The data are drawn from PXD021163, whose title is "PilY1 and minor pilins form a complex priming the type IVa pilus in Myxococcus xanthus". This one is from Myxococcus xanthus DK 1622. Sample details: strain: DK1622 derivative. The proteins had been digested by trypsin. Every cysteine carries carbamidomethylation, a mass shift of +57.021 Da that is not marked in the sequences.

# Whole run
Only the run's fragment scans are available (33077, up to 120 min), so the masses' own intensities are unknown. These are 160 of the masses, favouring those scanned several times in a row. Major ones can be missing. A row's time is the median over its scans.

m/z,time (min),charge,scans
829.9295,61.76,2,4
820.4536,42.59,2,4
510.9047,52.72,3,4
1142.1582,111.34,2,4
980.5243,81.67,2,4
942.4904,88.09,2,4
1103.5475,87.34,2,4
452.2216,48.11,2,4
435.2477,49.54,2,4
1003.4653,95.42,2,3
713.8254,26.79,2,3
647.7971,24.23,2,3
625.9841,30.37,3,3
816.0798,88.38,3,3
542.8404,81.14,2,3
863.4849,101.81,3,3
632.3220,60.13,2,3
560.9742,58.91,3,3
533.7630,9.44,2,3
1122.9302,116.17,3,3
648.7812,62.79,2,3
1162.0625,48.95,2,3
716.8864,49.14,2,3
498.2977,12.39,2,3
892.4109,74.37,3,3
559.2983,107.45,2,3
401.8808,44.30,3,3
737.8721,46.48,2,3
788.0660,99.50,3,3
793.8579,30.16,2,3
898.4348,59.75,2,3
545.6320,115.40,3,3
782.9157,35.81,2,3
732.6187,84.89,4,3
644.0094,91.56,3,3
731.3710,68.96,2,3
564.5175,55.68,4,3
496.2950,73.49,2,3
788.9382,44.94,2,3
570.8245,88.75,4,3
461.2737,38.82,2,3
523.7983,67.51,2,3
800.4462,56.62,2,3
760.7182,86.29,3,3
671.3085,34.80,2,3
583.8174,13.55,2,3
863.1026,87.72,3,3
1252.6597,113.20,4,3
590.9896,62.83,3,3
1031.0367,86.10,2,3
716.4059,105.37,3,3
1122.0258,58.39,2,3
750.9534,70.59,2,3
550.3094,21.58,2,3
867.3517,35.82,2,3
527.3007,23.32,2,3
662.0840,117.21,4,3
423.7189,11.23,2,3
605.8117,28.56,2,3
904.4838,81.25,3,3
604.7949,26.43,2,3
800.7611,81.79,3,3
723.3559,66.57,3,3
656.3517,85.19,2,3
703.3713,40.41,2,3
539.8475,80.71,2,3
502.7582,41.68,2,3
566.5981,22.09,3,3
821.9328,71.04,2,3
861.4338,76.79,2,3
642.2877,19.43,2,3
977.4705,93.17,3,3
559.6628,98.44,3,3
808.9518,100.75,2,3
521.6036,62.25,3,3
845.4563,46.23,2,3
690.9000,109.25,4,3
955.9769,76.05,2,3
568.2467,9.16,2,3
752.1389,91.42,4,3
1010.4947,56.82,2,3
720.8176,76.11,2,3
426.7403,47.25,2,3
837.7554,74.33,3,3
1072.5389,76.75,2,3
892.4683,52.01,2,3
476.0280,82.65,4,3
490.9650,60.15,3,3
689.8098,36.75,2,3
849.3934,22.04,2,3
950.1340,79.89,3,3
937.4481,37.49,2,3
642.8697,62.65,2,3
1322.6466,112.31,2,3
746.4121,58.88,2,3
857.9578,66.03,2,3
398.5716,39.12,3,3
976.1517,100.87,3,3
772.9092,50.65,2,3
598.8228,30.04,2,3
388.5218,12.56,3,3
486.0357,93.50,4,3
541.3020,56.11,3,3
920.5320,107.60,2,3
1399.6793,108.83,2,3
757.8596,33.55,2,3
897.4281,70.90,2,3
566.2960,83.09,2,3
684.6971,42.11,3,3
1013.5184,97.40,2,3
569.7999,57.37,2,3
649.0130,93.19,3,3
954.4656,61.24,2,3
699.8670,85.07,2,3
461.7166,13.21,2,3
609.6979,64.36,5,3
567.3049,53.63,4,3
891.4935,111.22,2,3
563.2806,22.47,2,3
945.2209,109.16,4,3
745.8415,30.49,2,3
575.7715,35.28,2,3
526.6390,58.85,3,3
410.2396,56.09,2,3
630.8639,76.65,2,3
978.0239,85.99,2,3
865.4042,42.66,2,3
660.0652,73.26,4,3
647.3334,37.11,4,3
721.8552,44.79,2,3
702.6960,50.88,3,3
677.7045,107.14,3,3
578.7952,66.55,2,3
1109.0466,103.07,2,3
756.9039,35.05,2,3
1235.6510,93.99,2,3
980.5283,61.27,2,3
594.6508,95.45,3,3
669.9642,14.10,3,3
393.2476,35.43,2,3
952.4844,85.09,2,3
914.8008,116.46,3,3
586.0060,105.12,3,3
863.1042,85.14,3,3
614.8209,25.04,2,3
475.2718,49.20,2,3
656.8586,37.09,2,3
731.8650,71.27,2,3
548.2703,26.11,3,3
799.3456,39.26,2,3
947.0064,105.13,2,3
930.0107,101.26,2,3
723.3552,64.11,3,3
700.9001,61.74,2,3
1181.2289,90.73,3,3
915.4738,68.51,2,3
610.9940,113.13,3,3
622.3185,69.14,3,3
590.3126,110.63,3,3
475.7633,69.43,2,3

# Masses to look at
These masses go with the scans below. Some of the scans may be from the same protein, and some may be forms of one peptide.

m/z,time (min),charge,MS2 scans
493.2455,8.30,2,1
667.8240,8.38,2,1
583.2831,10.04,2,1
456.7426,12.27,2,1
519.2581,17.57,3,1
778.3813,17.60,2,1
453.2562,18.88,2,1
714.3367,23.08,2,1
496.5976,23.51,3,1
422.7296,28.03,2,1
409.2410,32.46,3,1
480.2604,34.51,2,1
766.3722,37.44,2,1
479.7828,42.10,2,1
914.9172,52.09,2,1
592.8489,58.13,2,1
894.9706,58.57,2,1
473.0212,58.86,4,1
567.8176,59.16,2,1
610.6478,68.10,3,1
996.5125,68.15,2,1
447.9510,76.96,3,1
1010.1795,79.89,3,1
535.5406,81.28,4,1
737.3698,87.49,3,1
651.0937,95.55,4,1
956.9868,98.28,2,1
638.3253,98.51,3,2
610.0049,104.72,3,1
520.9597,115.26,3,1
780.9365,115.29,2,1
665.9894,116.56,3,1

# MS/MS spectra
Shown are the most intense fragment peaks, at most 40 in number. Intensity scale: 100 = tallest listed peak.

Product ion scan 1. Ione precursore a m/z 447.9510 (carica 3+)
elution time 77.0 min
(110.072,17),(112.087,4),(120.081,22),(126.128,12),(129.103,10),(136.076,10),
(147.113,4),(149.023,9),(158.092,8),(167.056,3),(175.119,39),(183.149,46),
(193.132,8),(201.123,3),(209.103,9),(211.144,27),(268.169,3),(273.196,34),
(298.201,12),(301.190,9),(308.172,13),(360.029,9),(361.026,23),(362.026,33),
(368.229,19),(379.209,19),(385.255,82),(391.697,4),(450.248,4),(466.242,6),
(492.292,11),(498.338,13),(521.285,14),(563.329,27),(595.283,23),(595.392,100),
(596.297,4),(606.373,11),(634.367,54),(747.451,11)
Fragment annotation:
m/z 110.072: immonium H
m/z 112.087: immonium R-NH3
m/z 158.092: y1-NH3
m/z 175.119: y1
m/z 183.149: int. LP-CO
m/z 193.132: y3^2+
m/z 209.103: int. HA
m/z 211.144: int. LP
m/z 298.201: y5^2+
m/z 308.172: b3
m/z 368.229: y3-NH3
m/z 379.209: b4
m/z 385.255: y3
m/z 492.292: b5
m/z 498.338: y4
m/z 563.329: b6
m/z 595.392: y5
m/z 606.373: a7
m/z 634.367: b7
m/z 747.451: b8
Sequences that fit:
  GIHAIAALPLPIR 99%
Protein: histidine kinase (MXAN_6866, Q1CX90)

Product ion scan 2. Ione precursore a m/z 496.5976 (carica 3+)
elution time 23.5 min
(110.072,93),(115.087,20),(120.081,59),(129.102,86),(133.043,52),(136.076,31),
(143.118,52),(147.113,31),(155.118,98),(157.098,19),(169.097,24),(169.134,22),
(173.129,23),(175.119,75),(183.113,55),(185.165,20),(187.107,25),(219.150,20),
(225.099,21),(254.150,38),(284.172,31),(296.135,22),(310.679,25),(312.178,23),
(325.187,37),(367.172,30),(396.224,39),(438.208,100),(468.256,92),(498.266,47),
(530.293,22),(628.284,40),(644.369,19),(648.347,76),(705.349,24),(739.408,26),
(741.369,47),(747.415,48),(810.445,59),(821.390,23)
Fragment annotation:
m/z 110.072: immonium H
m/z 115.087: a2
m/z 129.102: y1-H2O
m/z 133.043: immonium C(cam)
m/z 147.113: y1
m/z 284.172: y2
m/z 296.135: int. ASH
m/z 367.172: b4
m/z 438.208: b5
m/z 468.256: y4
m/z 628.284: y5
m/z 648.347: b7
m/z 741.369: y6
m/z 747.415: b8
Sequences that fit:
  AASHAPIVLCPSHK 99%
Protein: Glycerol-3-phosphate acyltransferase (MXAN_3288, Q1D786)

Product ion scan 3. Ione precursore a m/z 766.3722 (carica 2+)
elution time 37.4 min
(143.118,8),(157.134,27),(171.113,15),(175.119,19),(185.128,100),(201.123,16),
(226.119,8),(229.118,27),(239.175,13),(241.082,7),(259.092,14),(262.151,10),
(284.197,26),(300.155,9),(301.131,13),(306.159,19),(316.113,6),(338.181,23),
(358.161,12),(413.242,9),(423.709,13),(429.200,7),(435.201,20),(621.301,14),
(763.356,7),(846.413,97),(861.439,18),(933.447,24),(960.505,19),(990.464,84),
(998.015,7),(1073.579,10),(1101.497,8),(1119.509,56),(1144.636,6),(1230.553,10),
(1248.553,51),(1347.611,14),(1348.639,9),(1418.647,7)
Fragment annotation:
m/z 143.118: int. AV-CO
m/z 157.134: a2
m/z 171.113: int. AV
m/z 175.119: y1
m/z 185.128: b2
m/z 201.123: int. VE-CO
m/z 226.119: int. PQ
m/z 229.118: int. VE
m/z 241.082: int. EE-H2O
m/z 259.092: int. EE
m/z 284.197: b3
m/z 300.155: int. AVE
m/z 306.159: y2
m/z 316.113: int. EEG
m/z 358.161: int. VEE
m/z 413.242: b4
m/z 423.709: y7^2+
m/z 429.200: int. AVEE
m/z 435.201: y3
m/z 621.301: y5
m/z 846.413: y7
m/z 933.447: y8
m/z 990.464: y9
m/z 1101.497: y10-H2O
m/z 1119.509: y10
m/z 1230.553: y11-H2O
m/z 1248.553: y11
m/z 1347.611: y12
m/z 1418.647: y13
Sequences that fit:
  IAVEEGSPQSVEMR 99%
Protein: Glycerol-3-phosphate acyltransferase (MXAN_3288, Q1D786)

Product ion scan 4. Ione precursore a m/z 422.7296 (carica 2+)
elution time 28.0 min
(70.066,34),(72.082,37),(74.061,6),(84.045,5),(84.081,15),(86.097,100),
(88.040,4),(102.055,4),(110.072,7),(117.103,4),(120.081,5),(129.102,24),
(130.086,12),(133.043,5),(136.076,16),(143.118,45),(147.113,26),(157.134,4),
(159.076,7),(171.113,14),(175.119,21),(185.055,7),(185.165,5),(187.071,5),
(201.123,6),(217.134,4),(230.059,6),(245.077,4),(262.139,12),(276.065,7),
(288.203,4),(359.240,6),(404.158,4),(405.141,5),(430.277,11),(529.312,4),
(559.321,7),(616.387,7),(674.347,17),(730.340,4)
Fragment annotation:
m/z 84.045: immonium E-H2O
m/z 86.097: immonium L/I
m/z 88.040: immonium D
m/z 102.055: immonium E
m/z 143.118: a2
m/z 171.113: b2
m/z 175.119: y1
m/z 245.077: int. DE
m/z 288.203: y2
m/z 359.240: y3
m/z 430.277: y4
m/z 559.321: y5
m/z 674.347: y6
Sequences that fit:
  GLDEAALR 99%
Protein: Oligopeptide transporter, OPT family (MXAN_3356, Q1D720)

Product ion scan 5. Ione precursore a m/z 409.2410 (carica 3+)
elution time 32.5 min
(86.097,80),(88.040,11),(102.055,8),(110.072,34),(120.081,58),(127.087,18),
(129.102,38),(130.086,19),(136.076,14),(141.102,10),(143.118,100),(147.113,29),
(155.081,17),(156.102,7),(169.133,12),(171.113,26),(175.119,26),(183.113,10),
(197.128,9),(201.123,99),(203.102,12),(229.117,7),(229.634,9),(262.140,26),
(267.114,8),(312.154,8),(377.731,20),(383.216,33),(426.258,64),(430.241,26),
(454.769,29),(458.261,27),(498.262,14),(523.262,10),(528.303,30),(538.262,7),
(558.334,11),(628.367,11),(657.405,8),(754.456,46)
Fragment annotation:
m/z 120.081: immonium F
m/z 127.087: int. GP-CO
m/z 143.118: a2
m/z 155.081: int. GP
m/z 169.133: int. PV-CO
m/z 171.113: b2
m/z 175.119: y1
m/z 197.128: int. PV
m/z 377.731: y7^2+
m/z 426.258: y8^2+
m/z 430.241: y4
m/z 454.769: y9^2+
m/z 528.303: y10^2+
m/z 558.334: y5
m/z 657.405: y6
m/z 754.456: y7
Sequences that fit:
  AVFGPPVKPASR 99%
Protein: Glycerol-3-phosphate acyltransferase (MXAN_3288, Q1D786)

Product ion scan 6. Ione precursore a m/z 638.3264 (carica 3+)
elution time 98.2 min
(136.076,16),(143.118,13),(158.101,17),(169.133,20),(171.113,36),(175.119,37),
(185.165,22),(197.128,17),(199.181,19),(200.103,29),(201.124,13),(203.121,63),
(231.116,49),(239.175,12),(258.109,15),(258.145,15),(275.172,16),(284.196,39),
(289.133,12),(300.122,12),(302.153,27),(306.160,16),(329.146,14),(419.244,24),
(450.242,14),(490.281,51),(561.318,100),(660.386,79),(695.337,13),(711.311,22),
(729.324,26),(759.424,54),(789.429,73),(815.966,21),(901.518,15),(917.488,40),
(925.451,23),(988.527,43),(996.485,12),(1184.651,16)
Fragment annotation:
m/z 143.118: int. VA-CO
m/z 169.133: int. PV-CO
m/z 171.113: int. VA
m/z 175.119: y1
m/z 197.128: int. PV
m/z 200.103: int. AQ
m/z 203.121: a2
m/z 231.116: b2
m/z 258.109: int. QE
m/z 289.133: y2-NH3
m/z 300.122: int. PDS
m/z 302.153: b3
m/z 306.160: y2
m/z 329.146: int. AQE
m/z 419.244: y3
m/z 450.242: y8-H2O^2+
m/z 490.281: y4
m/z 561.318: y5
m/z 660.386: y6
m/z 711.311: b8-H2O
m/z 729.324: b8
m/z 789.429: y7
m/z 917.488: y8
m/z 925.451: b10
m/z 988.527: y9
m/z 996.485: b11
m/z 1184.651: y11
Sequences that fit:
  MVAAGPDSPVAQEVAALMR 99%
Protein: Hydrolase, alpha/beta fold family (MXAN_3278, Q1D796)

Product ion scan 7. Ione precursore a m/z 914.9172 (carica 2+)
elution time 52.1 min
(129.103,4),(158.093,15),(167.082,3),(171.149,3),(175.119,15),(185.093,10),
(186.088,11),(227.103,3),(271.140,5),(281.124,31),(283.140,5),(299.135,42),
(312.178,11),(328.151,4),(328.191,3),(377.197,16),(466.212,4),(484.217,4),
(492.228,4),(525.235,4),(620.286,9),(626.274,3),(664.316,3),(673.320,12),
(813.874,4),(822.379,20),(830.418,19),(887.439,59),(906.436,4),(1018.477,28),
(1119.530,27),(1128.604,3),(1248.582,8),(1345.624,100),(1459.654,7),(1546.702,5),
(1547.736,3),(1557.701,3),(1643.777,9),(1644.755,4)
Fragment annotation:
m/z 158.093: a2
m/z 167.082: int. PS-H2O
m/z 175.119: y1
m/z 185.093: int. PS
m/z 186.088: b2
m/z 227.103: int. PE
m/z 281.124: int. PSN-H2O
m/z 283.140: b3
m/z 299.135: int. PSN
m/z 328.151: int. PET
m/z 377.197: y3
m/z 466.212: b5-H2O
m/z 484.217: b5
m/z 492.228: y4
m/z 525.235: int. PSNPE
m/z 620.286: y5
m/z 664.316: y12-H2O^2+
m/z 673.320: y12^2+
m/z 813.874: y15-NH3^2+
m/z 822.379: y15^2+
m/z 830.418: y7
m/z 887.439: y8
m/z 1018.477: y9
m/z 1119.530: y10
m/z 1248.582: y11
m/z 1345.624: y12
m/z 1459.654: y13
m/z 1546.702: y14
m/z 1643.777: y15
Sequences that fit:
  NAPSNPETMGPIQDAMR 99%
Protein: Glycerol-3-phosphate acyltransferase (MXAN_3288, Q1D786)

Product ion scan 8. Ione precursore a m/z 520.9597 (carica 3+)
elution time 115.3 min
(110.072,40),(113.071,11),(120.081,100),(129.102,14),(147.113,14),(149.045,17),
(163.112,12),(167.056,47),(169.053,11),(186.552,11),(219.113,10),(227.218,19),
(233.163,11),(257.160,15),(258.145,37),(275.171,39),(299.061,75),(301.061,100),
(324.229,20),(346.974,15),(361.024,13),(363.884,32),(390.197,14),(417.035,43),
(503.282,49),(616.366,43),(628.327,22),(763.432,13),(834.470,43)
Fragment annotation:
m/z 120.081: immonium F
m/z 129.102: y1-H2O
m/z 147.113: y1
m/z 219.113: int. AF
m/z 257.160: y2-H2O
m/z 258.145: y2-NH3
m/z 275.171: y2
m/z 390.197: y3
m/z 503.282: y4
m/z 616.366: y5
m/z 628.327: b6
m/z 763.432: y6
m/z 834.470: y7
Sequences that fit:
  VTLENAVAFLLDQK 99%
Protein: Glycerol-3-phosphate acyltransferase (MXAN_3288, Q1D786)

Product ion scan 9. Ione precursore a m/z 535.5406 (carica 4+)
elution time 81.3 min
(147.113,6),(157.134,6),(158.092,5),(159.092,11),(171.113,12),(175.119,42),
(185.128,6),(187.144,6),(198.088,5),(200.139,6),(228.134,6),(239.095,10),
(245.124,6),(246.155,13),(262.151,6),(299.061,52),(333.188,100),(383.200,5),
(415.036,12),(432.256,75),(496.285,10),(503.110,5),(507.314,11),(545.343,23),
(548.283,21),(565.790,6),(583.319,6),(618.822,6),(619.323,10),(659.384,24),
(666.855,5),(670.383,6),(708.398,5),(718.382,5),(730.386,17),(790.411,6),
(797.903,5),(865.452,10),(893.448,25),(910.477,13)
Fragment annotation:
m/z 158.092: y1-NH3
m/z 171.113: int. VA
m/z 175.119: y1
m/z 200.139: int. NL-CO
m/z 228.134: int. NL
m/z 245.124: y2-NH3
m/z 262.151: y2
m/z 333.188: y3
m/z 383.200: b3
m/z 432.256: y4
m/z 496.285: b4
m/z 545.343: y5
m/z 583.319: b5
m/z 618.822: b10^2+
m/z 659.384: y6
m/z 666.855: b11-NH3^2+
m/z 730.386: b6
m/z 797.903: b13^2+
m/z 865.452: a7
m/z 893.448: b7
Sequences that fit:
  RPELSFYKNTLMNLVASR 99%
Protein: Glycerol-3-phosphate acyltransferase (MXAN_3288, Q1D786)

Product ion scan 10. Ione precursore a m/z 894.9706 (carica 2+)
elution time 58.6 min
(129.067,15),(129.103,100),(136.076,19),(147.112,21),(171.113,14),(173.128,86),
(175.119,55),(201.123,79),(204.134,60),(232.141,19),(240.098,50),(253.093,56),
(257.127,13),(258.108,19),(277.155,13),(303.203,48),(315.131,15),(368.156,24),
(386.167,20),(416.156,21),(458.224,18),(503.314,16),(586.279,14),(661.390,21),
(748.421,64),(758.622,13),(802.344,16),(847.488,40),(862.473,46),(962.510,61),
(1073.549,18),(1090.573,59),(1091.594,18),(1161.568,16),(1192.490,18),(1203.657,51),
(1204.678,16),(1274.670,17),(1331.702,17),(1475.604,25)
Fragment annotation:
m/z 129.103: y1-H2O
m/z 147.112: y1
m/z 173.128: a2
m/z 201.123: b2
m/z 204.134: y2
m/z 240.098: int. EQ-H2O
m/z 257.127: int. QQ
m/z 258.108: int. EQ
m/z 303.203: y3
m/z 368.156: int. EQQ-H2O
m/z 386.167: int. EQQ
m/z 458.224: b4
m/z 503.314: y5
m/z 586.279: b5
m/z 661.390: y7
m/z 748.421: y8
m/z 847.488: y9
m/z 962.510: y10
m/z 1073.549: y11-NH3
m/z 1090.573: y11
m/z 1203.657: y12
m/z 1331.702: y13
Sequences that fit:
  TVEQQLQDVSGTSLVGK 99%
Protein: Mercuric reductase, truncated (MXAN_0278, Q1DFL4)

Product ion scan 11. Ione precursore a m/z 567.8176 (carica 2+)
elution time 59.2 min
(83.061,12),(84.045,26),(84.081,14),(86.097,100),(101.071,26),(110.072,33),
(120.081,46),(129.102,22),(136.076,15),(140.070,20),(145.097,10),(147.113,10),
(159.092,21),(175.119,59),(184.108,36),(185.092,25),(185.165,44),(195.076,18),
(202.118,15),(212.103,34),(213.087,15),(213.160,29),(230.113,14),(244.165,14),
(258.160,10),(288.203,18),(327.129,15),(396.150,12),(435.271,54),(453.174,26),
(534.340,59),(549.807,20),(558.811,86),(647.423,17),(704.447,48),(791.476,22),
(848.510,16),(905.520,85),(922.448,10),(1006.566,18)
Fragment annotation:
m/z 84.045: immonium Q-NH3
m/z 86.097: immonium L/I
m/z 101.071: a1
m/z 120.081: immonium F
m/z 175.119: y1
m/z 185.165: int. LV-CO
m/z 202.118: a2
m/z 212.103: b2-H2O
m/z 213.087: b2-NH3
m/z 213.160: int. LV
m/z 230.113: b2
m/z 288.203: y2
m/z 327.129: b4-NH3
m/z 435.271: y3
m/z 534.340: y4
m/z 558.811: precursor-H2O^2+
m/z 647.423: y5
m/z 704.447: y6
m/z 791.476: y7
m/z 905.520: y9
m/z 1006.566: y10
Sequences that fit:
  QTGGSGLVFLR 99%
Protein: Glycerol-3-phosphate acyltransferase (MXAN_3288, Q1D786)

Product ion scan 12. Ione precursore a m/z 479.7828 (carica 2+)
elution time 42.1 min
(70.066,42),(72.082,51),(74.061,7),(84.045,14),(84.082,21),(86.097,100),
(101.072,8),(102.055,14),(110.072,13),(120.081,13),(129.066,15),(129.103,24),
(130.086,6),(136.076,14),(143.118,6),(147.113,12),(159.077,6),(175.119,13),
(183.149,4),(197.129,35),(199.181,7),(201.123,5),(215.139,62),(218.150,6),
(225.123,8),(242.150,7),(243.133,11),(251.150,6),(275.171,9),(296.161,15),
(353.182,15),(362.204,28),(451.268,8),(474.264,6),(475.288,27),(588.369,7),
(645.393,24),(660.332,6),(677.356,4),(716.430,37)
Fragment annotation:
m/z 84.045: immonium E-H2O
m/z 84.082: immonium K-NH3
m/z 86.097: immonium L/I
m/z 101.072: int. AG-CO
m/z 102.055: a1
m/z 129.066: int. AG
m/z 129.103: y1-H2O
m/z 130.086: y1-NH3
m/z 147.113: y1
m/z 201.123: y2-NH3
m/z 215.139: a2
m/z 218.150: y2
m/z 225.123: b2-H2O
m/z 242.150: int. IAG
m/z 243.133: b2
m/z 275.171: y3
m/z 296.161: b3-H2O
m/z 353.182: b4-H2O
m/z 362.204: y4
m/z 475.288: y5
m/z 588.369: y6
m/z 645.393: y7
m/z 716.430: y8
Sequences that fit:
  EIAGLISGAK 99%
Protein: Hydrolase, alpha/beta fold family (MXAN_3278, Q1D796)

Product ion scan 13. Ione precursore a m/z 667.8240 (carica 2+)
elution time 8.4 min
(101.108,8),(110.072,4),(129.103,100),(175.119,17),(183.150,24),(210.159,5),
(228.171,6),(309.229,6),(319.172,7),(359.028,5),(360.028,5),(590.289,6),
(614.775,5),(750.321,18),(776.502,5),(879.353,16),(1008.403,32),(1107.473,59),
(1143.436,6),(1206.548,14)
Fragment annotation:
m/z 101.108: a1
m/z 175.119: y1
m/z 210.159: b2-H2O
m/z 228.171: b2
m/z 309.229: b3-H2O
m/z 319.172: y3
m/z 590.289: y6
m/z 750.321: y7
m/z 879.353: y8
m/z 1008.403: y9
m/z 1107.473: y10
m/z 1206.548: y11
Sequences that fit:
  KVVEECAAESGR 99%
Protein: Glycerol-3-phosphate acyltransferase (MXAN_3288, Q1D786)

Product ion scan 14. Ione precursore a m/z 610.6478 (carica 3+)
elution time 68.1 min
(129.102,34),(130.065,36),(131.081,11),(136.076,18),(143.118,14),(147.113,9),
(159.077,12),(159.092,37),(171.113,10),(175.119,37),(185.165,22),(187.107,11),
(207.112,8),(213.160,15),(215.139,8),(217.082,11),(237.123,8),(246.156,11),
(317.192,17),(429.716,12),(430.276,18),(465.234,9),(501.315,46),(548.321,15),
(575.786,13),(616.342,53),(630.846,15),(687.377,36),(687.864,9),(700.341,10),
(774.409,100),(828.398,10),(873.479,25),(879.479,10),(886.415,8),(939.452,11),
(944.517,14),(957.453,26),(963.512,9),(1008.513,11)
Fragment annotation:
m/z 131.081: int. SA-CO
m/z 143.118: int. AV-CO
m/z 159.077: int. SA
m/z 159.092: immonium W
m/z 171.113: int. AV
m/z 175.119: y1
m/z 187.107: int. VS
m/z 246.156: y2
m/z 317.192: y3
m/z 430.276: y4
m/z 501.315: y5
m/z 616.342: y6
m/z 687.377: y7
m/z 700.341: b6
m/z 774.409: y8
m/z 873.479: y9
m/z 886.415: b7
m/z 939.452: b8-H2O
m/z 944.517: y10
m/z 957.453: b8
Sequences that fit:
  VQHTFSWAVSADALAAR 99%
Protein: Oligopeptide transporter, OPT family (MXAN_3356, Q1D720)

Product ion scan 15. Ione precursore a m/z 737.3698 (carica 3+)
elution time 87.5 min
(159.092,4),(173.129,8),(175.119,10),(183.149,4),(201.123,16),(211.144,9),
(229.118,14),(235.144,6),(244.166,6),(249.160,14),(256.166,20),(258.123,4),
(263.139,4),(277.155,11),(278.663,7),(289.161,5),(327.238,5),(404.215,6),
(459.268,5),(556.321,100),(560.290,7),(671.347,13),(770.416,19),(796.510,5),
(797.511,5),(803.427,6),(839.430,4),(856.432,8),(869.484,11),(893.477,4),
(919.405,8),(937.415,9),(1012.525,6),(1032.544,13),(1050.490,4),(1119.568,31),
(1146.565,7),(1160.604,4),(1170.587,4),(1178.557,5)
Fragment annotation:
m/z 175.119: y1
m/z 201.123: int. LD-CO
m/z 229.118: int. LD
m/z 235.144: int. YV-CO
m/z 249.160: a2
m/z 263.139: int. YV
m/z 277.155: b2
m/z 278.663: y6^2+
m/z 289.161: y3
m/z 459.268: y5
m/z 556.321: y6
m/z 671.347: y7
m/z 770.416: y8
m/z 869.484: y9
m/z 919.405: b8-H2O
m/z 937.415: b8
m/z 1032.544: y10
m/z 1050.490: b9
m/z 1160.604: y11
m/z 1178.557: b10
Sequences that fit:
  YLLDESDTIQYVVDPGIGGR 99%
Protein: Oligopeptide transporter, OPT family (MXAN_3356, Q1D720)

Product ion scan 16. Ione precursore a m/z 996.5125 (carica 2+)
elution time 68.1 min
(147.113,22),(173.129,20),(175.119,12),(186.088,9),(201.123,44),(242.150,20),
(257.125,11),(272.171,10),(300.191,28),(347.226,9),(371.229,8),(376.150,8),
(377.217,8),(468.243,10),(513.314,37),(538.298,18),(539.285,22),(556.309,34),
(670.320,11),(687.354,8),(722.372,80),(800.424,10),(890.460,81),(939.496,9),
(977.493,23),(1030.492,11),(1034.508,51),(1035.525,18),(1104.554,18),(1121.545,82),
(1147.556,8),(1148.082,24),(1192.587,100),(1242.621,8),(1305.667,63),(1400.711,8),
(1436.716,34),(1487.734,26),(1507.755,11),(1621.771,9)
Fragment annotation:
m/z 147.113: y1
m/z 173.129: a2
m/z 186.088: int. AN
m/z 201.123: b2
m/z 257.125: int. ANA
m/z 300.191: b3
m/z 347.226: y3
m/z 371.229: b4
m/z 376.150: int. PYD
m/z 468.243: b5-NH3
m/z 538.298: b6-H2O
m/z 539.285: b6-NH3
m/z 556.309: b6
m/z 670.320: b7-NH3
m/z 687.354: b7
m/z 722.372: y6
m/z 800.424: b8
m/z 890.460: y8
m/z 977.493: y9
m/z 1034.508: y10
m/z 1121.545: y11
m/z 1192.587: y12
m/z 1305.667: y13
m/z 1436.716: y14
m/z 1507.755: y15
m/z 1621.771: y16
Sequences that fit:
  SLVANAMLASGSPAPYDTVK 99%
Protein: Glycerol-3-phosphate acyltransferase (MXAN_3288, Q1D786)

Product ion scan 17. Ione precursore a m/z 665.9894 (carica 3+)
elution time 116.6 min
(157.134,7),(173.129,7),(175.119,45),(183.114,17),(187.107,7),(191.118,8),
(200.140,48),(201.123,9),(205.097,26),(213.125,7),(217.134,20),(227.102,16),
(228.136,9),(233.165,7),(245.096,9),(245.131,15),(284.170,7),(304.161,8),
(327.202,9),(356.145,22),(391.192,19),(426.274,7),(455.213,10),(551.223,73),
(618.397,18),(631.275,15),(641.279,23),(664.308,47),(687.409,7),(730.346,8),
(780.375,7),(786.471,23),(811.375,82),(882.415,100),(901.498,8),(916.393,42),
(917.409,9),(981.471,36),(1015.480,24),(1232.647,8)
Fragment annotation:
m/z 175.119: y1
m/z 205.097: b2
m/z 227.102: int. PE
m/z 304.161: y2
m/z 356.145: int. PEE
m/z 391.192: y3
m/z 455.213: int. PEEV
m/z 551.223: y4
m/z 631.275: b6
m/z 641.279: int. PEEVAD
m/z 664.308: y5
m/z 730.346: b7
m/z 811.375: y6
m/z 882.415: y7
m/z 916.393: b9
m/z 981.471: y8
m/z 1015.480: b10
Sequences that fit:
  FGAPEEVADVVAFLCSER 99%
Protein: 3-oxoacyl-(Acyl-carrier-protein) reductase (MXAN_6909, Q1CX50)

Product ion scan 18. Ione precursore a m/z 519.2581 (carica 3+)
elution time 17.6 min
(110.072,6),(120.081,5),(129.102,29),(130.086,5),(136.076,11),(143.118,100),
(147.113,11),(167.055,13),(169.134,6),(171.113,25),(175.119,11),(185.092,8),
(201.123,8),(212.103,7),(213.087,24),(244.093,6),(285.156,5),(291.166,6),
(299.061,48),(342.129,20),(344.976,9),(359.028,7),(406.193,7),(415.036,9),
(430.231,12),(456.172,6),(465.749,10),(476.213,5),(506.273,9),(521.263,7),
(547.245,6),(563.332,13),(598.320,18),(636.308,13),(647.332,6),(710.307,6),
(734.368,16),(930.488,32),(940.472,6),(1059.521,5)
Fragment annotation:
m/z 129.102: y1-H2O
m/z 130.086: y1-NH3
m/z 143.118: a2
m/z 147.113: y1
m/z 171.113: b2
m/z 185.092: int. PD-CO
m/z 212.103: int. NP
m/z 213.087: int. PD
m/z 285.156: b3
m/z 342.129: int. PDE
m/z 456.172: int. NPDE
m/z 465.749: y8^2+
m/z 521.263: y9-H2O^2+
m/z 636.308: y11^2+
m/z 647.332: y5
m/z 734.368: y6
m/z 930.488: y8
m/z 1059.521: y9
Sequences that fit:
  GINPDEPVSDEQKK 99%
Protein: Glycerol-3-phosphate acyltransferase (MXAN_3288, Q1D786)

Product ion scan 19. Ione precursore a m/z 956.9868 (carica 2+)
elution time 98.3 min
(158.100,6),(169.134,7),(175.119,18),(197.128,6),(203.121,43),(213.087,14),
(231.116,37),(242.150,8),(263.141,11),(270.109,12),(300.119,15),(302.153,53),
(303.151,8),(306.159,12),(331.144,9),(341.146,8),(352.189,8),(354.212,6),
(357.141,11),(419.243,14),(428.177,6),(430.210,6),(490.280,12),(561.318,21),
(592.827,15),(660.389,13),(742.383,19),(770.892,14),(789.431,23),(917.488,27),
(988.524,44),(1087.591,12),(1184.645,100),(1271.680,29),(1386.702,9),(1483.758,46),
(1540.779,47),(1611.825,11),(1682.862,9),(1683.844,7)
The same neutral mass as scan 6, in a different charge state and at about the same time. Recurring here: that scan's y3, y4, y5, y6, y7, y8, y9 and y11.
Fragment annotation:
m/z 169.134: int. PV-CO
m/z 175.119: y1
m/z 197.128: int. PV
m/z 203.121: a2
m/z 213.087: int. PD
m/z 231.116: b2
m/z 242.150: int. VAA
m/z 270.109: int. GPD
m/z 300.119: int. PDS
m/z 302.153: b3
m/z 306.159: y2
m/z 341.146: int. AGPD
m/z 357.141: int. GPDS
m/z 419.243: y3
m/z 430.210: b5
m/z 490.280: y4
m/z 561.318: y5
m/z 592.827: y11^2+
m/z 660.389: y6
m/z 742.383: y14^2+
m/z 770.892: y15^2+
m/z 789.431: y7
m/z 917.488: y8
m/z 988.524: y9
m/z 1087.591: y10
m/z 1184.645: y11
m/z 1271.680: y12
m/z 1386.702: y13
m/z 1483.758: y14
m/z 1540.779: y15
m/z 1611.825: y16
m/z 1682.862: y17
Sequences that fit:
  MVAAGPDSPVAQEVAALMR 99%
Protein: Hydrolase, alpha/beta fold family (MXAN_3278, Q1D796)

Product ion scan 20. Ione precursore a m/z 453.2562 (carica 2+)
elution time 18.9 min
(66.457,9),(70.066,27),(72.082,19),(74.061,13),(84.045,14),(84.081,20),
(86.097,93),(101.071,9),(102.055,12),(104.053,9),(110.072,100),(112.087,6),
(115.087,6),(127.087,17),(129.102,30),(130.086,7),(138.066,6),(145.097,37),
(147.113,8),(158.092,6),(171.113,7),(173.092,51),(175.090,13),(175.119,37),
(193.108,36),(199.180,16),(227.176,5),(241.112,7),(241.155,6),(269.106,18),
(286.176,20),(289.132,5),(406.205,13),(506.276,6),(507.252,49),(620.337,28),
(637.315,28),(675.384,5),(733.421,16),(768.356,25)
Fragment annotation:
m/z 74.061: a1
m/z 86.097: immonium L/I
m/z 112.087: immonium R-NH3
m/z 145.097: a2
m/z 158.092: y1-NH3
m/z 173.092: b2
m/z 175.119: y1
m/z 199.180: int. LI-CO
m/z 227.176: int. LI
m/z 286.176: b3
m/z 406.205: y4
m/z 507.252: y5
m/z 620.337: y6
m/z 733.421: y7
Sequences that fit:
  TALITGSSR 99%
Protein: 3-oxoacyl-(Acyl-carrier-protein) reductase (MXAN_6909, Q1CX50)

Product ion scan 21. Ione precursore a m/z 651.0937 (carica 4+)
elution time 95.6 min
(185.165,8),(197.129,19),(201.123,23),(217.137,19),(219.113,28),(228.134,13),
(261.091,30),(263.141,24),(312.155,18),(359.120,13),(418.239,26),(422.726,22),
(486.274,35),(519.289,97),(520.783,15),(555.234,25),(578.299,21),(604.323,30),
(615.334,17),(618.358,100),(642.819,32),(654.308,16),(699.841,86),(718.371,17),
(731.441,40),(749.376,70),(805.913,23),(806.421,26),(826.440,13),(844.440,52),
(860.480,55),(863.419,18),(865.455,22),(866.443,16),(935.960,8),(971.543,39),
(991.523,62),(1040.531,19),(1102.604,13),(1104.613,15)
Fragment annotation:
m/z 197.129: int. PV
m/z 201.123: int. VT
m/z 228.134: int. QV
m/z 261.091: int. ME
m/z 312.155: int. PVD
m/z 359.120: int. DEN
m/z 418.239: y4
m/z 422.726: b7^2+
m/z 519.289: y5
m/z 520.783: b9^2+
m/z 578.299: b10^2+
m/z 615.334: b5
m/z 618.358: y6
m/z 642.819: b11^2+
m/z 654.308: int. PVDENV
m/z 699.841: b12^2+
m/z 731.441: y7
m/z 749.376: b13^2+
m/z 805.913: b14^2+
m/z 806.421: b14^2+ M+1
m/z 826.440: b7-H2O
m/z 844.440: b7
m/z 860.480: y8
m/z 935.960: b16^2+
m/z 991.523: y9
m/z 1104.613: y10
Sequences that fit:
  HLHQVTQPVDENVLMELVTTAAR 99%
Protein: histidine kinase (MXAN_6866, Q1CX90)

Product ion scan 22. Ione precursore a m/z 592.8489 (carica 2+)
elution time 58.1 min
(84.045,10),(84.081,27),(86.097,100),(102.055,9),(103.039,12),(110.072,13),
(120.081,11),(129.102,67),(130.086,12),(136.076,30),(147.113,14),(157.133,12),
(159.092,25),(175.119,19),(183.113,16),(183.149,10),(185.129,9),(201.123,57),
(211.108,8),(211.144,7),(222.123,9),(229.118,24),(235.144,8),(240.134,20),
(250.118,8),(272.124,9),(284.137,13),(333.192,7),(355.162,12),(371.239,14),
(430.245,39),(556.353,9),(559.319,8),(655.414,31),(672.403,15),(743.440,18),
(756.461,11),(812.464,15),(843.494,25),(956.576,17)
Fragment annotation:
m/z 84.045: immonium E-H2O
m/z 84.081: immonium K-NH3
m/z 86.097: immonium L/I
m/z 102.055: a1
m/z 129.102: y1-H2O
m/z 130.086: y1-NH3
m/z 147.113: y1
m/z 201.123: a2
m/z 211.108: b2-H2O
m/z 229.118: b2
m/z 655.414: y6
m/z 756.461: y7
m/z 843.494: y8
m/z 956.576: y9
Sequences that fit:
  EVLSTPLQGLK 99%
Protein: Oligopeptide transporter, OPT family (MXAN_3356, Q1D720)

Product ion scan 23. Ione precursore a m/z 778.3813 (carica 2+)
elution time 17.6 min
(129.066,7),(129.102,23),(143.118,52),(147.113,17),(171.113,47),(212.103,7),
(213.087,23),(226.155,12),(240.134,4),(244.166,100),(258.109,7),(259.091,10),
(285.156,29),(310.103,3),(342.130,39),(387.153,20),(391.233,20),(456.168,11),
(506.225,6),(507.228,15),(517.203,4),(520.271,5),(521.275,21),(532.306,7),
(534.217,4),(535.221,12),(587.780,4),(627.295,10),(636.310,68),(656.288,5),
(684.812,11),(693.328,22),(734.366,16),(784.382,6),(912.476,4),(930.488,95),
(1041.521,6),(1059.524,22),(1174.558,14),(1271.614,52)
The same neutral mass as scan 18, at another charge and at about the same time. The peaks in common include scan 18's b2, b3, y1, y6, y8, y9 and y11^2+.
Fragment annotation:
m/z 129.102: y1-H2O
m/z 143.118: a2
m/z 147.113: y1
m/z 171.113: b2
m/z 212.103: int. NP
m/z 213.087: int. PD
m/z 258.109: int. EQ
m/z 285.156: b3
m/z 342.130: int. PDE
m/z 532.306: y4
m/z 587.780: y10^2+
m/z 627.295: y11-H2O^2+
m/z 636.310: y11^2+
m/z 656.288: int. PVSDEQ
m/z 684.812: y12-NH3^2+
m/z 693.328: y12^2+
m/z 734.366: y6
m/z 912.476: y8-H2O
m/z 930.488: y8
m/z 1041.521: y9-H2O
m/z 1059.524: y9
m/z 1174.558: y10
m/z 1271.614: y11
Sequences that fit:
  GINPDEPVSDEQKK 99%
Protein: Glycerol-3-phosphate acyltransferase (MXAN_3288, Q1D786)

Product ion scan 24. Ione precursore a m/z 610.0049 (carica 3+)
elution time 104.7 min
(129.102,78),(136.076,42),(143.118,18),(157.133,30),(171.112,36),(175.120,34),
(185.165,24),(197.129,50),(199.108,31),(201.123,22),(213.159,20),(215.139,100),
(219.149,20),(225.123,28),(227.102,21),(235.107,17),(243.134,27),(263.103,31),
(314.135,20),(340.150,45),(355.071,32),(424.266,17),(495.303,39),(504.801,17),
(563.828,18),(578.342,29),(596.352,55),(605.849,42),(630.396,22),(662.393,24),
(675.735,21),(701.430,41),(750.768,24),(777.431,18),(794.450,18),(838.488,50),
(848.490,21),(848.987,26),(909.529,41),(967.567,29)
Fragment annotation:
m/z 175.120: y1
m/z 215.139: a2
m/z 225.123: b2-H2O
m/z 243.134: b2
m/z 340.150: b3-H2O
m/z 504.801: y10^2+
m/z 605.849: y12^2+
m/z 630.396: y6
m/z 662.393: y13^2+
m/z 701.430: y7
m/z 838.488: y8
m/z 909.529: y9
Sequences that fit:
  EIDFLTTVAHATAVALR 99%
Protein: histidine kinase (MXAN_6866, Q1CX90)

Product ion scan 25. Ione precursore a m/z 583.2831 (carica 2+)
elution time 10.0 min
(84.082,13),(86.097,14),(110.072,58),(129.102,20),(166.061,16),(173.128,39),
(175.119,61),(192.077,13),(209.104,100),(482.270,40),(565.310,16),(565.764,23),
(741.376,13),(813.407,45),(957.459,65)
Fragment annotation:
m/z 86.097: immonium L/I
m/z 110.072: immonium H
m/z 175.119: y1
m/z 209.104: b2
m/z 813.407: y7
m/z 957.459: y9
Sequences that fit:
  AHGSPPISEDR 90%
Protein: Oligopeptide transporter, OPT family (MXAN_3356, Q1D720)

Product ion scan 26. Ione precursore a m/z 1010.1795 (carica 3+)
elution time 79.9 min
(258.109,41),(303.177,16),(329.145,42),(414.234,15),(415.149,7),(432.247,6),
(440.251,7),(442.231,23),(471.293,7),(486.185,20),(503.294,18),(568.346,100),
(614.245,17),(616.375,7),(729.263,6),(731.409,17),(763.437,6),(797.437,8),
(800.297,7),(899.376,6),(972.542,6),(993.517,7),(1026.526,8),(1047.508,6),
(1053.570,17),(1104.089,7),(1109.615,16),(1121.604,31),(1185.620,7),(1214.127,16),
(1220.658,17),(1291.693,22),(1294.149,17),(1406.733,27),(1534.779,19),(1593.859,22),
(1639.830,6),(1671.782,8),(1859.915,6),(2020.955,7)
Fragment annotation:
m/z 258.109: b3
m/z 329.145: b4
m/z 414.234: y8-NH3^2+
m/z 442.231: b5
m/z 471.293: y5
m/z 568.346: y6
m/z 731.409: y7
m/z 797.437: y16^2+
m/z 972.542: y9
m/z 1053.570: y21^2+
m/z 1104.089: y22^2+
m/z 1109.615: y10
m/z 1185.620: y23^2+
m/z 1214.127: y24^2+
m/z 1291.693: y12-H2O
m/z 1294.149: y25^2+
m/z 1593.859: y16
Sequences that fit:
  GAEALCGYTAQEALGGGLTVHQLYPPGVAK 90%
Protein: histidine kinase (MXAN_6866, Q1CX90)

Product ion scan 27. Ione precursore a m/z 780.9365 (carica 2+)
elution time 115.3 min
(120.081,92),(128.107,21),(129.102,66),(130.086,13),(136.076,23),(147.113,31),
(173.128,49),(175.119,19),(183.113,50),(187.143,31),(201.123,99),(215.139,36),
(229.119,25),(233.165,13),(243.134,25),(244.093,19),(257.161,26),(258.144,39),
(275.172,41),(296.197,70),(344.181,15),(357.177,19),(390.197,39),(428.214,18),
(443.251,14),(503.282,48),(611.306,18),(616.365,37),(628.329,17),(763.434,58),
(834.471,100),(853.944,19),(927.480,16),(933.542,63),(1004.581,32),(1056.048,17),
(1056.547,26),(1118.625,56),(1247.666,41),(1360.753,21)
Same neutral mass as scan 8, in a different charge state and at about the same time. Recurring here: that scan's b6, y1, y2, y3, y4, y5, y6 and y7.
Fragment annotation:
m/z 120.081: immonium F
m/z 129.102: y1-H2O
m/z 130.086: y1-NH3
m/z 147.113: y1
m/z 173.128: a2
m/z 183.113: b2-H2O
m/z 187.143: int. TL-CO
m/z 201.123: b2
m/z 215.139: int. TL
m/z 229.119: int. LD
m/z 243.134: int. LE
m/z 244.093: int. EN
m/z 257.161: y2-H2O
m/z 258.144: y2-NH3
m/z 275.172: y2
m/z 296.197: b3-H2O
m/z 344.181: int. TLE
m/z 357.177: int. LEN
m/z 390.197: y3
m/z 428.214: int. LENA
m/z 443.251: b4
m/z 503.282: y4
m/z 611.306: b6-NH3
m/z 616.365: y5
m/z 628.329: b6
m/z 763.434: y6
m/z 834.471: y7
m/z 933.542: y8
m/z 1004.581: y9
m/z 1118.625: y10
m/z 1247.666: y11
m/z 1360.753: y12
Sequences that fit:
  VTLENAVAFLLDQK 99%
Protein: Glycerol-3-phosphate acyltransferase (MXAN_3288, Q1D786)

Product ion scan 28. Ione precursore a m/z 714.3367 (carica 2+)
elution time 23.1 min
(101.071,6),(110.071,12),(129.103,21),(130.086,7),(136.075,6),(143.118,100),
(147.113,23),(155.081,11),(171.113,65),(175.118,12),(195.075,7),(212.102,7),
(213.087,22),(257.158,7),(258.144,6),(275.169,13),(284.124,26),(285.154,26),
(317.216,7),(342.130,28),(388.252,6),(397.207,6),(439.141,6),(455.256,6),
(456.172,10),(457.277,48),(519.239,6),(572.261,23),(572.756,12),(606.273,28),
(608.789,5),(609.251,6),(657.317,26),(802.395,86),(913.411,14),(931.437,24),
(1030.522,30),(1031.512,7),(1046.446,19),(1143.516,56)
Against scan 23, this peptide measures about 128.09 Da lighter. Recurring here: that scan's b2, b3 and y1. Shifted by that mass, divided by the ion's charge: scan 23's y6 to 606.273 (y5 here), y8 to 802.395 (y7 here), y9 to 931.437 (y8 here), y11 to 1143.516 (y10 here), y11^2+ to 572.261 (y10^2+ here).
Fragment annotation:
m/z 101.071: immonium Q
m/z 129.103: y1-H2O
m/z 130.086: y1-NH3
m/z 143.118: a2
m/z 147.113: y1
m/z 171.113: b2
m/z 212.102: int. NP
m/z 213.087: int. PD
m/z 257.158: a3
m/z 258.144: y2-NH3
m/z 275.169: y2
m/z 285.154: b3
m/z 342.130: int. PDE
m/z 456.172: int. NPDE
m/z 519.239: y4
m/z 572.261: y10^2+
m/z 606.273: y5
m/z 609.251: b6-NH3
m/z 802.395: y7
m/z 931.437: y8
m/z 1143.516: y10
Sequences that fit:
  GINPDEPVSDEQK 99%
Protein: Glycerol-3-phosphate acyltransferase (MXAN_3288, Q1D786)

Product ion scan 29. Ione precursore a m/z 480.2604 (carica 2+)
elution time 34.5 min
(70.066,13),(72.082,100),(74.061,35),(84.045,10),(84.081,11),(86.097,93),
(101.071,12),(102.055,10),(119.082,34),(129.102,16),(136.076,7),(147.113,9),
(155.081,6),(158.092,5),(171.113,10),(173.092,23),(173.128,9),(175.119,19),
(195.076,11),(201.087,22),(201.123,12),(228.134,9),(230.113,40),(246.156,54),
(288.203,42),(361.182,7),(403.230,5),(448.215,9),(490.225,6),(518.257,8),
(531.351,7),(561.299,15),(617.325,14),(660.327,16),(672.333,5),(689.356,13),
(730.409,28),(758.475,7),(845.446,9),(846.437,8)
Fragment annotation:
m/z 72.082: immonium V
m/z 74.061: a1
m/z 84.045: immonium Q-NH3
m/z 86.097: immonium L/I
m/z 101.071: immonium Q
m/z 158.092: y1-NH3
m/z 175.119: y1
m/z 230.113: b2
m/z 288.203: y2
m/z 403.230: y3
m/z 518.257: y4
m/z 617.325: y5
m/z 730.409: y6
Sequences that fit:
  TQLVDDIR 99%
Protein: Glycerol-3-phosphate acyltransferase (MXAN_3288, Q1D786)

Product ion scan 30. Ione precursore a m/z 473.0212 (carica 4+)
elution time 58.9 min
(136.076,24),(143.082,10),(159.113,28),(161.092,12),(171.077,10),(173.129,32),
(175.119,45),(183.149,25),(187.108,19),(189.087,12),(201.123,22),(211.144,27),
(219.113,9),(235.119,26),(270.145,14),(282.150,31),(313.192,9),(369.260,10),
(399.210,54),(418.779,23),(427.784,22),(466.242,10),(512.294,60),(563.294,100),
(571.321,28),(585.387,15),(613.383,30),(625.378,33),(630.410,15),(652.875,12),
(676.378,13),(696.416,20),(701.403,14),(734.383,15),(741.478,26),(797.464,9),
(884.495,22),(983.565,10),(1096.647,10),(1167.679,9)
Fragment annotation:
m/z 159.113: a2
m/z 161.092: int. ST-CO
m/z 171.077: int. ST-H2O
m/z 173.129: int. TV-CO
m/z 175.119: y1
m/z 187.108: b2
m/z 189.087: int. ST
m/z 201.123: int. TV
m/z 235.119: int. PH
m/z 270.145: b3-H2O
m/z 313.192: y5^2+
m/z 399.210: y3
m/z 512.294: y4
m/z 625.378: y5
m/z 652.875: y12^2+
m/z 696.416: y6
m/z 701.403: y13^2+
m/z 797.464: y7
m/z 884.495: y8
m/z 983.565: y9
m/z 1096.647: y10
m/z 1167.679: y11
Sequences that fit:
  VSTVTPHALVSTALLSHR 99%
Protein: Glycerol-3-phosphate acyltransferase (MXAN_3288, Q1D786)

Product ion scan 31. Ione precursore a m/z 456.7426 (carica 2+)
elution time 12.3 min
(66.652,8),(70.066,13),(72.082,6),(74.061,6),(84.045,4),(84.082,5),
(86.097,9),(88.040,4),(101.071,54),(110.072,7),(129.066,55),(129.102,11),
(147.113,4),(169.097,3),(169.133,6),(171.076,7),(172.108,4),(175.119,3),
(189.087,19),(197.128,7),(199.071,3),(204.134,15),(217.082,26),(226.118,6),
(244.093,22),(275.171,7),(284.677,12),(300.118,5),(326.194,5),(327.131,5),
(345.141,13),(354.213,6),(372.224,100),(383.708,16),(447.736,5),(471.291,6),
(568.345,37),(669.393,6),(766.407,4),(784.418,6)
Fragment annotation:
m/z 70.066: immonium P
m/z 72.082: immonium V
m/z 74.061: immonium T
m/z 84.082: immonium K-NH3
m/z 88.040: immonium D
m/z 101.071: a2
m/z 129.066: b2
m/z 129.102: y1-H2O
m/z 147.113: y1
m/z 169.097: int. PA
m/z 169.133: int. PV-CO
m/z 189.087: int. DT-CO
m/z 197.128: int. PV
m/z 199.071: int. DT-H2O
m/z 204.134: y2
m/z 217.082: int. DT
m/z 226.118: int. PAG
m/z 244.093: b3
m/z 275.171: y3
m/z 284.677: y6^2+
m/z 326.194: y7-H2O^2+
m/z 327.131: b4-H2O
m/z 345.141: b4
m/z 354.213: y4-H2O
m/z 372.224: y4
m/z 383.708: y8-H2O^2+
m/z 447.736: precursor-H2O^2+
m/z 471.291: y5
m/z 568.345: y6
m/z 669.393: y7
m/z 766.407: y8-H2O
m/z 784.418: y8
Sequences that fit:
  GADTPVPAGK 99%
Protein: Oligopeptide transporter, OPT family (MXAN_3356, Q1D720)

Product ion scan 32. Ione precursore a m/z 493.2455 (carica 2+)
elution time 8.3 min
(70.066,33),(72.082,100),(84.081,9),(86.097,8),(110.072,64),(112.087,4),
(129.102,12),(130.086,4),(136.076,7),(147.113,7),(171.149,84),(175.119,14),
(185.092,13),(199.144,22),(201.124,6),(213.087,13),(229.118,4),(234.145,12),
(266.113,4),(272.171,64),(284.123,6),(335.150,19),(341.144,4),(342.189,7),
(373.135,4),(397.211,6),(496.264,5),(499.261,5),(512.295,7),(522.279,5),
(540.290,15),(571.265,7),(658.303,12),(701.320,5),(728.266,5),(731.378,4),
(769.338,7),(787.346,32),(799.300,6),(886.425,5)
Fragment annotation:
m/z 72.082: immonium V
m/z 84.081: immonium K-NH3
m/z 129.102: y1-H2O
m/z 130.086: y1-NH3
m/z 136.076: immonium Y
m/z 147.113: y1
m/z 171.149: a2
m/z 199.144: b2
m/z 201.124: int. VE-CO
m/z 229.118: int. VE
m/z 234.145: y2
m/z 397.211: y3
m/z 658.303: y6
m/z 769.338: y7-H2O
m/z 787.346: y7
Sequences that fit:
  VVESSSYSK 99%
Protein: Glycerol-3-phosphate acyltransferase (MXAN_3288, Q1D786)
Likely also present: RGGAPTHADYDCR, charge 3, m/z 492.55; its peaks: y1 175.119, y2 335.150, b4 342.189, b6 540.290, y5 728.266, y6 799.300

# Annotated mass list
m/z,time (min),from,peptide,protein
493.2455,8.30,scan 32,VVESSSYSK,Glycerol-3-phosphate acyltransferase (Q1D786)
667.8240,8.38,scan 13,KVVEECAAESGR,Glycerol-3-phosphate acyltransferase (Q1D786)
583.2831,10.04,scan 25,AHGSPPISEDR,"Oligopeptide transporter, OPT family (Q1D720)"
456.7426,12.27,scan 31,GADTPVPAGK,"Oligopeptide transporter, OPT family (Q1D720)"
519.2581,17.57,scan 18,GINPDEPVSDEQKK,Glycerol-3-phosphate acyltransferase (Q1D786)
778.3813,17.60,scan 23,GINPDEPVSDEQKK,Glycerol-3-phosphate acyltransferase (Q1D786)
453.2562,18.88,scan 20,TALITGSSR,3-oxoacyl-(Acyl-carrier-protein) reductase (Q1CX50)
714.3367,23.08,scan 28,GINPDEPVSDEQK,Glycerol-3-phosphate acyltransferase (Q1D786)
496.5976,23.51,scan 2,AASHAPIVLCPSHK,Glycerol-3-phosphate acyltransferase (Q1D786)
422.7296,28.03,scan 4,GLDEAALR,"Oligopeptide transporter, OPT family (Q1D720)"
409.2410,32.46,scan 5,AVFGPPVKPASR,Glycerol-3-phosphate acyltransferase (Q1D786)
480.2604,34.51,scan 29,TQLVDDIR,Glycerol-3-phosphate acyltransferase (Q1D786)
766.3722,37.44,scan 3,IAVEEGSPQSVEMR,Glycerol-3-phosphate acyltransferase (Q1D786)
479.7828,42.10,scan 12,EIAGLISGAK,"Hydrolase, alpha/beta fold family (Q1D796)"
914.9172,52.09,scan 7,NAPSNPETMGPIQDAMR,Glycerol-3-phosphate acyltransferase (Q1D786)
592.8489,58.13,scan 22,EVLSTPLQGLK,"Oligopeptide transporter, OPT family (Q1D720)"
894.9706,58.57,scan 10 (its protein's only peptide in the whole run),TVEQQLQDVSGTSLVGK,"Mercuric reductase, truncated (Q1DFL4) (rests on one peptide)"
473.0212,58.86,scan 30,VSTVTPHALVSTALLSHR,Glycerol-3-phosphate acyltransferase (Q1D786)
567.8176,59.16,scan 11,QTGGSGLVFLR,Glycerol-3-phosphate acyltransferase (Q1D786)
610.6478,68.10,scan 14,VQHTFSWAVSADALAAR,"Oligopeptide transporter, OPT family (Q1D720)"
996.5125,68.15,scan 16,SLVANAMLASGSPAPYDTVK,Glycerol-3-phosphate acyltransferase (Q1D786)
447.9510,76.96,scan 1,GIHAIAALPLPIR,histidine kinase (Q1CX90)
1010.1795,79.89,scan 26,GAEALCGYTAQEALGGGLTVHQLYPPGVAK,histidine kinase (Q1CX90)
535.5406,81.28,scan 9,RPELSFYKNTLMNLVASR,Glycerol-3-phosphate acyltransferase (Q1D786)
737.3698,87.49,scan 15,YLLDESDTIQYVVDPGIGGR,"Oligopeptide transporter, OPT family (Q1D720)"
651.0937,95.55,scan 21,HLHQVTQPVDENVLMELVTTAAR,histidine kinase (Q1CX90)
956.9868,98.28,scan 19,MVAAGPDSPVAQEVAALMR,"Hydrolase, alpha/beta fold family (Q1D796)"
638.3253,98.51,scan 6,MVAAGPDSPVAQEVAALMR,"Hydrolase, alpha/beta fold family (Q1D796)"
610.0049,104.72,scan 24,EIDFLTTVAHATAVALR,histidine kinase (Q1CX90)
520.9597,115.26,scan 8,VTLENAVAFLLDQK,Glycerol-3-phosphate acyltransferase (Q1D786)
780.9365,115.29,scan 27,VTLENAVAFLLDQK,Glycerol-3-phosphate acyltransferase (Q1D786)
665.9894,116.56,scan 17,FGAPEEVADVVAFLCSER,3-oxoacyl-(Acyl-carrier-protein) reductase (Q1CX50)

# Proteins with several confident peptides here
- Scans 1, 21, 24 and 26: 4 peptides of histidine kinase (MXAN_6866, Q1CX90). These scans cover residues 245-257, 279-295, 369-391 and 476-505 of its 672 residues.
- Scans 2, 3, 5, 7, 8, 9, 11, 13, 16, 18, 23, 27, 28, 29, 30 and 32: 14 peptides of Glycerol-3-phosphate acyltransferase (MXAN_3288, Q1D786). These scans cover residues 113-123, 244-255, 268-279, 335-348, 470-478, 525-538, 555-572, 591-621, 647-684, 803-816 and 838-845 of its 851 residues.
- Scans 4, 14, 15, 22, 25 and 31: 6 peptides of Oligopeptide transporter, OPT family (MXAN_3356, Q1D720). These scans cover residues 2-12, 205-215, 510-534 and 600-629 of its 821 residues.
- Scans 6, 12 and 19: 2 peptides of Hydrolase, alpha/beta fold family (MXAN_3278, Q1D796). These scans cover residues 154-172 and 221-230 of its 265 residues.
- Scans 17 and 20: 2 peptides of 3-oxoacyl-(Acyl-carrier-protein) reductase (MXAN_6909, Q1CX50). These scans cover residues 9-17 and 220-237 of its 256 residues.